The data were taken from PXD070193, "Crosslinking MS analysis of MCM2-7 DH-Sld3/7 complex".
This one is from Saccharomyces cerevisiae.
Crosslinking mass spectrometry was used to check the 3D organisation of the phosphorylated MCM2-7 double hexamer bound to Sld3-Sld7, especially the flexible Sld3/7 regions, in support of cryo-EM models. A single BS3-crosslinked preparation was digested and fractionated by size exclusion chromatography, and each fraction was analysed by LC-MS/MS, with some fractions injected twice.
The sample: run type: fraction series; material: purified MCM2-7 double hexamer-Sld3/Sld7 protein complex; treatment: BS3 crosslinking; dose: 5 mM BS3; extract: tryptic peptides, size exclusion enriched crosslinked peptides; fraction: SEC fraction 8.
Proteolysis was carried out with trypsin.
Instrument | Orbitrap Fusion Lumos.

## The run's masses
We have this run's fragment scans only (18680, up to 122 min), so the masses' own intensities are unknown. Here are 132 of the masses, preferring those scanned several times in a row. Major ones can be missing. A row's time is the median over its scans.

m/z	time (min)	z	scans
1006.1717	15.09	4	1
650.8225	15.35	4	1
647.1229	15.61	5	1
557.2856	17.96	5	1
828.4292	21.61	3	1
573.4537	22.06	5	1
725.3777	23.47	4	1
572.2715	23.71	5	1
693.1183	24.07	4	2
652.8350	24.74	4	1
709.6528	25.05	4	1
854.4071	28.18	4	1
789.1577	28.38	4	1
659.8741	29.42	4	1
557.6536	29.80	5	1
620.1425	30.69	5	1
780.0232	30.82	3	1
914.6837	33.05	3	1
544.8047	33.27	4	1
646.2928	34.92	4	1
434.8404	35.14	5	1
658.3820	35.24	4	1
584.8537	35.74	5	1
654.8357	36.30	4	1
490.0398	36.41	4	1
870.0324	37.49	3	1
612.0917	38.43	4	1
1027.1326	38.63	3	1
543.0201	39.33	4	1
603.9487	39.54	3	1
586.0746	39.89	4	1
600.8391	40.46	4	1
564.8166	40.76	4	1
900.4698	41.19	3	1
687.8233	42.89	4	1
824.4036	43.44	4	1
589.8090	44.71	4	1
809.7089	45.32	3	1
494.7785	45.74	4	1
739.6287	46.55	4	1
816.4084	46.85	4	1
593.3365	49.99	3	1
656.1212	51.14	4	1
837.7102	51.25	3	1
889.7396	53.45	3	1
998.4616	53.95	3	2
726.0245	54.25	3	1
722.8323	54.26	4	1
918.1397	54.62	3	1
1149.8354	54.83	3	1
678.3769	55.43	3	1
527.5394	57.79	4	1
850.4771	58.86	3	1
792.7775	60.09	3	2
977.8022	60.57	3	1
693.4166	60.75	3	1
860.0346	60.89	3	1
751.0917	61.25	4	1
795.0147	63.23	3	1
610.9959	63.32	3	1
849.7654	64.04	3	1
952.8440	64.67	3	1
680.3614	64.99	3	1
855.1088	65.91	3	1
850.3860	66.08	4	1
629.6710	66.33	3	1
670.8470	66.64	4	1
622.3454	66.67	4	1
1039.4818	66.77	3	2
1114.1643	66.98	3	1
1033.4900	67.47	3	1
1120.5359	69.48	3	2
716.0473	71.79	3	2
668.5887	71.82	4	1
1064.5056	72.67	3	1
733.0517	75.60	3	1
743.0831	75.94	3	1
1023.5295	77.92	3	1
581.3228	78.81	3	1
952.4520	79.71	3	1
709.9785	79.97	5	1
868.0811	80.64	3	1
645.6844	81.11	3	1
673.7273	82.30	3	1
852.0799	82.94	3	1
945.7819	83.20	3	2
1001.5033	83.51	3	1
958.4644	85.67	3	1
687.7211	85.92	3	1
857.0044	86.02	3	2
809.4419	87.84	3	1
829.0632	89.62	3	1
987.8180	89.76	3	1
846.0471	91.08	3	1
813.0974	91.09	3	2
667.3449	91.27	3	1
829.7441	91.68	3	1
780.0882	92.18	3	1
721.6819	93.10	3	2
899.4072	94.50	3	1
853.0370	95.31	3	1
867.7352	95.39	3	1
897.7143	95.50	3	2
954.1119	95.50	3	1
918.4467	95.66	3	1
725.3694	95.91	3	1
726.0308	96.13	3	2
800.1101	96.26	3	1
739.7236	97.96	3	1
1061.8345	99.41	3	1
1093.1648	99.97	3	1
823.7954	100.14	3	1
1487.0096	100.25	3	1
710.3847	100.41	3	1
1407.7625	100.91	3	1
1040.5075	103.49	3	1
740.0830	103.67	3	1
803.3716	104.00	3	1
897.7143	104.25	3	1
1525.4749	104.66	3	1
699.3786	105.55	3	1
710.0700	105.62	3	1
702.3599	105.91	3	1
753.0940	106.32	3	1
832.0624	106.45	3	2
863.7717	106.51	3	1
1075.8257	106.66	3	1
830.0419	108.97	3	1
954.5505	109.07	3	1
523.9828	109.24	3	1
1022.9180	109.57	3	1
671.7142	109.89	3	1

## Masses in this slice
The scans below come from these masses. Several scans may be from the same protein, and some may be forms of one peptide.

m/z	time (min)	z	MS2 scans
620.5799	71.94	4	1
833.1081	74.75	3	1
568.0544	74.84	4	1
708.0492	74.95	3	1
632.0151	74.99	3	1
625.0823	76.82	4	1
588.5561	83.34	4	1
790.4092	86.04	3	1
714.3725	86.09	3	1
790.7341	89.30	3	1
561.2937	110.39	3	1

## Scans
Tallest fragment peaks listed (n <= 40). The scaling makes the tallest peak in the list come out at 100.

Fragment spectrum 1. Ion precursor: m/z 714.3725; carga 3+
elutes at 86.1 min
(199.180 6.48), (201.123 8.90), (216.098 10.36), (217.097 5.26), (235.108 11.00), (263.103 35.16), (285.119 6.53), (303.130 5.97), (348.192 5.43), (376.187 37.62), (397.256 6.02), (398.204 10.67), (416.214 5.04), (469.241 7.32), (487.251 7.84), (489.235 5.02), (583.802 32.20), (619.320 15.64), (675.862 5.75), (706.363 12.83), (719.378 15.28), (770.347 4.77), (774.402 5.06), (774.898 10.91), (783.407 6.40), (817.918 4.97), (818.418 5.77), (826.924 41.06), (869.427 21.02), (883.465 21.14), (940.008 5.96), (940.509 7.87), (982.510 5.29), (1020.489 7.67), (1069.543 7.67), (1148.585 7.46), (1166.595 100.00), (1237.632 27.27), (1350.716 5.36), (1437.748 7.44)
Assignments: 397.256 is y3 +HIK, 706.363 is y6 +GHD, 869.427 is y7 +Y, 982.510 is y8 +I, 1069.543 is y9 +S, 1166.595 is y10 +P, 583.802 is y10++, 1237.632 is y11 +A, 619.320 is y11++, 1350.716 is y12 +L, 675.862 is y12++, 1437.748 is y13 +S, 719.378 is y13++, 783.407 is y14++ +Q, 826.924 is y15++ +S, 883.465 is y16++ +L, 940.008 is y17++ +I, 263.103 is b2 +FD, 376.187 is b3 +I, 1148.585 is y10-H2O, 774.402 is y14-H2O++, 774.898 is y14-NH3++, 817.918 is y15-H2O++, 235.108 is a2, 348.192 is a3, 201.123 is int. LS, 216.098 is int. SQ, 285.119 is int. SQS-H2O, 303.130 is int. SQS, 416.214 is int. LSQS, 818.418 is y15-H2O++ M+1, 940.509 is y17++ M+1
Proposed peptides:
* FDILSQSLAPSIYGHDHIK: very strong
Protein: DNA replication licensing factor MCM3 (MCM3, P24279)

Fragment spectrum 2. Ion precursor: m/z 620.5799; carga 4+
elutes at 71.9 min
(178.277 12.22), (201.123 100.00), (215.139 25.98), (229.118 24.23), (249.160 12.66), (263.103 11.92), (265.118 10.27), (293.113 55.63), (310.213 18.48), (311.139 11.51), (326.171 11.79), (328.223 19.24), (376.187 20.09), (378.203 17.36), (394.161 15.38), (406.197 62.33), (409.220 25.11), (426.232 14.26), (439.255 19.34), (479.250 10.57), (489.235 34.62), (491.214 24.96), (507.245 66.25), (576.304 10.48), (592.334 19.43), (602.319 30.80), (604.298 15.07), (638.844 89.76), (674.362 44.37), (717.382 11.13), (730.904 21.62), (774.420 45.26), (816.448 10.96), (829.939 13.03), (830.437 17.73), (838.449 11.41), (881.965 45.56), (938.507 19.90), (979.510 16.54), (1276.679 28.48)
Assignments: 816.448 is y7, 979.510 is y8 +Y, 1276.679 is y11 +PSI, 638.844 is y11++, 426.232 is y11+++, 674.362 is y12++ +A, 730.904 is y13++ +L, 774.420 is y14++ +S, 838.449 is y15++ +Q, 881.965 is y16++ +S, 938.507 is y17++ +L, 229.118 is b2 +DI, 376.187 is b3 +F, 491.214 is b4 +D, 604.298 is b5 +I, 717.382 is b6 +L, 829.939 is y15-NH3++, 201.123 is a2, 576.304 is a5, 263.103 is int. FD, 830.437 is y15-NH3++ M+1
Proposed peptides:
* DIFDILSQSLAPSIYGHD(-18.01)HIKK: moderate
Protein: DNA replication licensing factor MCM3 (MCM3, P24279), if the peptide is right

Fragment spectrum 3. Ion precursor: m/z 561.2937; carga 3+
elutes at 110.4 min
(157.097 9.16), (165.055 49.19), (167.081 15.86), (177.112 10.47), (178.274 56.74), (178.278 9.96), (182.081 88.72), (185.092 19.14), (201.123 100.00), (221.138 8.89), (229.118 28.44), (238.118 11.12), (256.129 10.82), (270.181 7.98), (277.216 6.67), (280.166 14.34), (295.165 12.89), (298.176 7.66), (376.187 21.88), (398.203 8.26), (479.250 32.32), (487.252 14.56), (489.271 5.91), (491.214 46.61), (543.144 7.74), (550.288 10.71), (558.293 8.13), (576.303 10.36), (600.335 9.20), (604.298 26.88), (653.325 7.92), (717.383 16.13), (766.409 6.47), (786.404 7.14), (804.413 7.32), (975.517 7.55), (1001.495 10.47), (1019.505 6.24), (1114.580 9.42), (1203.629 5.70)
Assignments: 182.081 is y1 +Y, 295.165 is y2 +I, 479.250 is y4 +PS, 550.288 is y5 +A, 229.118 is b2 +DI, 376.187 is b3 +F, 491.214 is b4 +D, 604.298 is b5 +I, 717.383 is b6 +L, 804.413 is b7 +S, 1019.505 is b9 +QS, 1203.629 is b11 +LA, 786.404 is b7-H2O, 1001.495 is b9-H2O, 1114.580 is b10-H2O, 201.123 is a2, 576.303 is a5, 157.097 is int. PS-CO, 167.081 is int. PS-H2O, 185.092 is int. PS, 238.118 is int. APS-H2O, 256.129 is int. APS, 280.166 is int. PSI-H2O, 298.176 is int. PSI, 489.271 is int. IFDI
Proposed peptides:
* DIFDILSQSLAPSIY: very strong
Protein: DNA replication licensing factor MCM3 (MCM3, P24279)

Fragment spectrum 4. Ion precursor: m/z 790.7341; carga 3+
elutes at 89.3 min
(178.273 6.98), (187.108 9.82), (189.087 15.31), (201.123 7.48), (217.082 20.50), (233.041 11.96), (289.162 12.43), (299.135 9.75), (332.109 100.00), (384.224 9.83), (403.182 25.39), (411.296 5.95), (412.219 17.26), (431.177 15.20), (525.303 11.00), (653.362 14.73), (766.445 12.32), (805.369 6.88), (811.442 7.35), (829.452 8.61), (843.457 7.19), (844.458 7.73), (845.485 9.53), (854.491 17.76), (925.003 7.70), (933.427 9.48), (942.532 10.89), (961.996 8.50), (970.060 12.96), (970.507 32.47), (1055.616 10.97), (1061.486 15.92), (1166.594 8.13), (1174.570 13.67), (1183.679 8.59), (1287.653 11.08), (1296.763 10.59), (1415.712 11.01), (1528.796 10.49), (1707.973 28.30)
Assignments: 1166.594 is y10, 201.123 is a2
Proposed peptides:
* DIFDILSQ(+0.98)SLAPSIYGHDHIK: weak
* DTVDPVQDEMLARFVVGSHVR: very weak
* DIFDILSQSLAPSIYGHDHIK picked at isotope +1: very weak
Protein: DNA replication licensing factor MCM3 (MCM3, P24279), if the peptide is right

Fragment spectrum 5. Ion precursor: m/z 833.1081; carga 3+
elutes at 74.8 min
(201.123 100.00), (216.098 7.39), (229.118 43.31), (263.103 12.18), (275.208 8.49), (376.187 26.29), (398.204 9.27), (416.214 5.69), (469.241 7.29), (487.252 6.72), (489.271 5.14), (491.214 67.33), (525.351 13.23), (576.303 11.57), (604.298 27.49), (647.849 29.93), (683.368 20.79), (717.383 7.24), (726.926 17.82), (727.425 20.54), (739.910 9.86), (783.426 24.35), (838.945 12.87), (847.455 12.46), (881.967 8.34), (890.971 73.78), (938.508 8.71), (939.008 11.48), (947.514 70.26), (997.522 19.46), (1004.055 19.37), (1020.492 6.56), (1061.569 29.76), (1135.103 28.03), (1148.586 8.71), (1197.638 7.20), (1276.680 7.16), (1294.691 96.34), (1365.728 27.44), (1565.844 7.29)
Relative to scan 3, this peptide measures about 815.44 Da heavier. Shared peaks include scan 3's b2, b3, b4, b5 and b6. Shifted by that mass: scan 3's y1 to 997.522 (y8 here), y4 to 1294.691 (y11 here), y5 to 1365.728 (y12 here).
Assignments: 275.208 is y2 +KK, 525.351 is y4 +HI, 997.522 is y8, 1197.638 is y10 +SI, 1294.691 is y11 +P, 647.849 is y11++, 1365.728 is y12 +A, 683.368 is y12++, 739.910 is y13++ +L, 1565.844 is y14 +S, 783.426 is y14++, 847.455 is y15++ +Q, 890.971 is y16++ +S, 947.514 is y17++ +L, 1004.055 is y18++ +I, 1061.569 is y19++ +D, 1135.103 is y20++ +F, 229.118 is b2 +DI, 376.187 is b3 +F, 491.214 is b4 +D, 604.298 is b5 +I, 717.383 is b6 +L, 1276.680 is y11-H2O, 838.945 is y15-NH3++, 881.967 is y16-H2O++, 938.508 is y17-H2O++, 939.008 is y17-NH3++, 201.123 is a2, 576.303 is a5, 216.098 is int. SQ, 263.103 is int. FD, 416.214 is int. LSQS, 489.271 is int. IFDI
Proposed peptides:
* DIFDILSQSLAPSIYGHDHIKK: very strong
Protein: DNA replication licensing factor MCM3 (MCM3, P24279)

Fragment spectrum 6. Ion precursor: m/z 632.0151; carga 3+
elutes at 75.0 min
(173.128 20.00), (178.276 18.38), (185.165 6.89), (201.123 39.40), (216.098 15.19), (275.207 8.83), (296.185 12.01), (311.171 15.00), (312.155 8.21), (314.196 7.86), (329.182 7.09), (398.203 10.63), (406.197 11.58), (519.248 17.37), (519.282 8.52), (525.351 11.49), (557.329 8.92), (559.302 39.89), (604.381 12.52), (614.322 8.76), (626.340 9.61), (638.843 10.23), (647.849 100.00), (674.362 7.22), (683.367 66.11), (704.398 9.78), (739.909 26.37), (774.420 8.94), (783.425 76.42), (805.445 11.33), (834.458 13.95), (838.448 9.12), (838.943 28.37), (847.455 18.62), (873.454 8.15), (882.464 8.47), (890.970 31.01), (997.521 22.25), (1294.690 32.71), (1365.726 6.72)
Compared with scan 5, this peptide measures about 603.28 Da lighter. Recurring here: scan 5's y11, y11++, y12, y12++, y13++, y14++, y15++ and y16++.
Assignments: 275.207 is y2 +KK, 525.351 is y4 +HI, 834.458 is y7 +GHD, 997.521 is y8 +Y, 1294.690 is y11 +PSI, 647.849 is y11++, 1365.726 is y12 +A, 683.367 is y12++, 739.909 is y13++ +L, 783.425 is y14++ +S, 847.455 is y15++ +Q, 890.970 is y16++ +S, 201.123 is b2 +LS, 329.182 is b3 +Q, 638.843 is y11-H2O++, 674.362 is y12-H2O++, 774.420 is y14-H2O++, 838.448 is y15-H2O++, 838.943 is y15-NH3++, 882.464 is y16-NH3++, 311.171 is b3-H2O, 312.155 is b3-NH3, 398.203 is b4-H2O, 173.128 is a2, 626.340 is parent-NH3+++, 216.098 is int. SQ
Proposed peptides:
* LSQSLAPSIYGHDHIKK: strong
Protein: DNA replication licensing factor MCM3 (MCM3, P24279)

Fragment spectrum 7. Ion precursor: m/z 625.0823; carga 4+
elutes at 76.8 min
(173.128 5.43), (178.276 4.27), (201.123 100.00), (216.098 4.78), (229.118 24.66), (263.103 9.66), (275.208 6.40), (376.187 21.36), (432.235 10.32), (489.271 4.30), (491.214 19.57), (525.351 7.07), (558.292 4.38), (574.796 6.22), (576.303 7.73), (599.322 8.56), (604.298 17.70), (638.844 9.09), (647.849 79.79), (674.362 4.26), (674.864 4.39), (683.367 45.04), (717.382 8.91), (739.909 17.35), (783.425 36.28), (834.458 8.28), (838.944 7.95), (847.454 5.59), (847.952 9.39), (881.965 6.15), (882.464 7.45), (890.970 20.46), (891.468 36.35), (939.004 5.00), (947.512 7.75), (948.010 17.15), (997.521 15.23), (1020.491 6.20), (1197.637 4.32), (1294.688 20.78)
The same neutral mass as scan 5, at another charge, but 2 min later. Recurring here: that scan's y11, y11++, y12++, y13++, y14++, y15++, y16++ and y17++.
Assignments: 275.208 is y2 +KK, 525.351 is y4 +HI, 834.458 is y7 +GHD, 997.521 is y8 +Y, 1197.637 is y10 +SI, 599.322 is y10++, 1294.688 is y11 +P, 647.849 is y11++, 432.235 is y11+++, 683.367 is y12++ +A, 739.909 is y13++ +L, 783.425 is y14++ +S, 847.454 is y15++ +Q, 890.970 is y16++ +S, 947.512 is y17++ +L, 229.118 is b2 +DI, 376.187 is b3 +F, 491.214 is b4 +D, 604.298 is b5 +I, 717.382 is b6 +L, 638.844 is y11-H2O++, 674.362 is y12-H2O++, 838.944 is y15-NH3++, 881.965 is y16-H2O++, 882.464 is y16-NH3++, 939.004 is y17-NH3++, 201.123 is a2, 576.303 is a5, 216.098 is int. SQ, 263.103 is int. FD, 489.271 is int. IFDI, 674.864 is y12-H2O++ M+1, 847.952 is y15++ M+1, 891.468 is y16++ M+1, 948.010 is y17++ M+1
Proposed peptides:
* DIFDILSQSLAPSIYGHDHIKK: very strong
Protein: DNA replication licensing factor MCM3 (MCM3, P24279)

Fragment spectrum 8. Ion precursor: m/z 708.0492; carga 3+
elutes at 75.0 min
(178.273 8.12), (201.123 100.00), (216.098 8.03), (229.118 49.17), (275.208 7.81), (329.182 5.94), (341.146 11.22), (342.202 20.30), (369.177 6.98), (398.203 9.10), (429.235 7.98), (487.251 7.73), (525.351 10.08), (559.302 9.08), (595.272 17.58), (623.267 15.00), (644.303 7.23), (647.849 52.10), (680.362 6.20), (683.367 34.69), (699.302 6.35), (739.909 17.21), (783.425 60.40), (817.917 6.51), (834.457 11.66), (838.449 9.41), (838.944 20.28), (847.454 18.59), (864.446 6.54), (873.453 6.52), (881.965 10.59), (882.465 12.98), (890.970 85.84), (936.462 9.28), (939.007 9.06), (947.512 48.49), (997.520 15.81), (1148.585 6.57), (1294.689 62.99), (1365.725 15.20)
Compared with scan 6, the neutral mass is about 228.10 Da heavier. Recurring here: scan 6's y11, y11++, y12, y12++, y13++, y14++, y15++ and y16++. Shifted by that mass: that scan's b2 to 429.235 (b4 here).
Assignments: 275.208 is y2 +KK, 525.351 is y4 +HI, 834.457 is y7 +GHD, 997.520 is y8 +Y, 1294.689 is y11 +PSI, 647.849 is y11++, 1365.725 is y12 +A, 683.367 is y12++, 739.909 is y13++ +L, 783.425 is y14++ +S, 847.454 is y15++ +Q, 890.970 is y16++ +S, 947.512 is y17++ +L, 229.118 is b2 +DI, 342.202 is b3 +L, 429.235 is b4 +S, 838.449 is y15-H2O++, 838.944 is y15-NH3++, 881.965 is y16-H2O++, 882.465 is y16-NH3++, 939.007 is y17-NH3++, 201.123 is a2, 216.098 is int. SQ, 329.182 is int. LSQ
Proposed peptides:
* DILSQSLAPSIYGHDHIKK: very strong
Protein: DNA replication licensing factor MCM3 (MCM3, P24279)

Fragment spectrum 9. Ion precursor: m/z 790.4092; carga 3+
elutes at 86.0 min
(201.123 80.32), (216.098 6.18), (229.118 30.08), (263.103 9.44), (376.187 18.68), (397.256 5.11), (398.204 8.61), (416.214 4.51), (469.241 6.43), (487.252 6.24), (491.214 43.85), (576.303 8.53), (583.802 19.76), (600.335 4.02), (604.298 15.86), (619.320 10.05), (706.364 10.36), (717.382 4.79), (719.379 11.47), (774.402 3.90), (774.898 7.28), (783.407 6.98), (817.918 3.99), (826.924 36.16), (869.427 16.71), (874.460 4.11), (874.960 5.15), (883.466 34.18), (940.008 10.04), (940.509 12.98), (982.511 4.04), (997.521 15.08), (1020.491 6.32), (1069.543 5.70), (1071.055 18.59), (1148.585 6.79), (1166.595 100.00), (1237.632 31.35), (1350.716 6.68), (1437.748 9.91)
Relative to scan 7, the neutral mass is about 128.09 Da lighter. The peaks in common include scan 7's b2, b3, b4, b5 and b6. Shifted by that mass: scan 7's y4 to 397.256 (y3 here), y7 to 706.364 (y6 here), y8 to 869.427 (y7 here), y10 to 1069.543 (y9 here), y11 to 1166.595 (y10 here).
Assignments: 397.256 is y3 +HIK, 706.364 is y6 +GHD, 869.427 is y7 +Y, 982.511 is y8 +I, 1069.543 is y9 +S, 1166.595 is y10 +P, 583.802 is y10++, 1237.632 is y11 +A, 619.320 is y11++, 1350.716 is y12 +L, 1437.748 is y13 +S, 719.379 is y13++, 783.407 is y14++ +Q, 826.924 is y15++ +S, 883.466 is y16++ +L, 940.008 is y17++ +I, 997.521 is y18++ +D, 1071.055 is y19++ +F, 229.118 is b2 +DI, 376.187 is b3 +F, 491.214 is b4 +D, 604.298 is b5 +I, 717.382 is b6 +L, 1148.585 is y10-H2O, 774.402 is y14-H2O++, 774.898 is y14-NH3++, 817.918 is y15-H2O++, 874.460 is y16-H2O++, 874.960 is y16-NH3++, 201.123 is a2, 576.303 is a5, 216.098 is int. SQ, 263.103 is int. FD, 416.214 is int. LSQS, 940.509 is y17++ M+1
Proposed peptides:
* DIFDILSQSLAPSIYGHDHIK: very strong
Protein: DNA replication licensing factor MCM3 (MCM3, P24279)

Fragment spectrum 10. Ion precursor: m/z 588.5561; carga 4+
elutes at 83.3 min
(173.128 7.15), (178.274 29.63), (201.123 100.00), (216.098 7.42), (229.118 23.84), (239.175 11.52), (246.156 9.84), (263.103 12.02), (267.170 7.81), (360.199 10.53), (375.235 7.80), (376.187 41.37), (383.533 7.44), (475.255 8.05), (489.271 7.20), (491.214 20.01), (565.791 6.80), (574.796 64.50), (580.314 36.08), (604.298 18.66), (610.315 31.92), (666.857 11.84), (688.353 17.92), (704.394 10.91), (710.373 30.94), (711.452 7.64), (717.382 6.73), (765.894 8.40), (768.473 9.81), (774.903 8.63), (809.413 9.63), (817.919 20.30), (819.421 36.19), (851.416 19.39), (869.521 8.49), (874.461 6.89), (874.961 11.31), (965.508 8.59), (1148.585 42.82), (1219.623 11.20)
Compared with scan 9, the neutral mass is about 18.01 Da lighter. Recurring here: that scan's b2, b3, b4, b5 and b6. Moved by the same mass, divided by the ion's charge: that scan's y6 to 688.353, y7 to 851.416, y10 to 1148.585, y10++ to 574.796, y11 to 1219.623.
Assignments: 688.353 is y6, 851.416 is y7 +Y, 1148.585 is y10 +PSI, 574.796 is y10++, 383.533 is y10+++, 1219.623 is y11 +A, 610.315 is y11++, 666.857 is y12++ +L, 710.373 is y13++ +S, 817.919 is y15++ +SQ, 874.461 is y16++ +L, 229.118 is b2 +DI, 376.187 is b3 +F, 491.214 is b4 +D, 604.298 is b5 +I, 717.382 is b6 +L, 565.791 is y10-H2O++, 765.894 is y14-NH3++, 809.413 is y15-NH3++, 201.123 is a2, 216.098 is int. SQ, 263.103 is int. FD, 489.271 is int. IFDI, 874.961 is y16++ M+1
Proposed peptides:
* DIFDILSQSLAPSIYGHD(-18.01)HIK: moderate
Protein: DNA replication licensing factor MCM3 (MCM3, P24279), if the peptide is right

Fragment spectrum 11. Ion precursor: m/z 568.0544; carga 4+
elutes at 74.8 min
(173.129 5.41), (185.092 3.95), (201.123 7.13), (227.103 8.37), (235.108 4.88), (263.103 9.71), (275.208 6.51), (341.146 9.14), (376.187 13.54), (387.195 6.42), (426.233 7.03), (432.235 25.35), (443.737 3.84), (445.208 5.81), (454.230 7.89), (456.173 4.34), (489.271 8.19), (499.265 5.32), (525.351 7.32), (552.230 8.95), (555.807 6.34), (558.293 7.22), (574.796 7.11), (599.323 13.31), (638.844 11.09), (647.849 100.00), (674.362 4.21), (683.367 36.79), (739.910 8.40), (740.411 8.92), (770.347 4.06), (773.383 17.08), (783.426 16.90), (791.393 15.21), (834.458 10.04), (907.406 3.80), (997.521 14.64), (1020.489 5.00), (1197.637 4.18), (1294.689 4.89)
Compared with scan 1, this peptide measures about 128.09 Da heavier. Recurring here: scan 1's b2 and b3. Shifted by that mass: that scan's y3 to 525.351 (y4 here), y6 to 834.458 (y7 here), y7 to 997.521 (y8 here), y9 to 1197.637 (y10 here), y10 to 1294.689 (y11 here).
Assignments: 275.208 is y2 +KK, 525.351 is y4 +HI, 834.458 is y7 +GHD, 997.521 is y8 +Y, 499.265 is y8++, 555.807 is y9++ +I, 1197.637 is y10 +S, 599.323 is y10++, 1294.689 is y11 +P, 647.849 is y11++, 432.235 is y11+++, 683.367 is y12++ +A, 739.910 is y13++ +L, 783.426 is y14++ +S, 263.103 is b2 +FD, 376.187 is b3 +I, 489.271 is b4 +L, 791.393 is b7 +SQS, 638.844 is y11-H2O++, 674.362 is y12-H2O++, 558.293 is b5-H2O, 773.383 is b7-H2O, 235.108 is a2, 173.129 is int. LS-CO, 185.092 is int. PS, 201.123 is int. LS, 740.411 is y13++ M+1
Proposed peptides:
* FDILSQSLAPSIYGHDHIKK: very strong
Protein: DNA replication licensing factor MCM3 (MCM3, P24279)

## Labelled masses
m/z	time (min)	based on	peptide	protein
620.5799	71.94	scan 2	DIFDILSQSLAPSIYGHD(-18.01)HIKK (uncertain)	MCM3, if the peptide is right
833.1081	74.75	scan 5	DIFDILSQSLAPSIYGHDHIKK	MCM3
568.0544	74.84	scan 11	FDILSQSLAPSIYGHDHIKK	MCM3
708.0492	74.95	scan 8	DILSQSLAPSIYGHDHIKK	MCM3
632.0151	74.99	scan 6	LSQSLAPSIYGHDHIKK	MCM3
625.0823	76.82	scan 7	DIFDILSQSLAPSIYGHDHIKK	MCM3
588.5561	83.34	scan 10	DIFDILSQSLAPSIYGHD(-18.01)HIK (uncertain)	MCM3, if the peptide is right
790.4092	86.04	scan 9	DIFDILSQSLAPSIYGHDHIK	MCM3
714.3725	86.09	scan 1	FDILSQSLAPSIYGHDHIK	MCM3
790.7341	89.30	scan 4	DIFDILSQ(+0.98)SLAPSIYGHDHIK (only a guess)	MCM3, if the peptide is right
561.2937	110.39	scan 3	DIFDILSQSLAPSIY	MCM3

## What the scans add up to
- Scans 1, 3, 5, 6, 7, 8, 9 and 11: 7 peptides of DNA replication licensing factor MCM3 (MCM3, P24279). These scans cover residues 358-379 of its 971 residues. Scans 2, 4 and 10 may belong here too.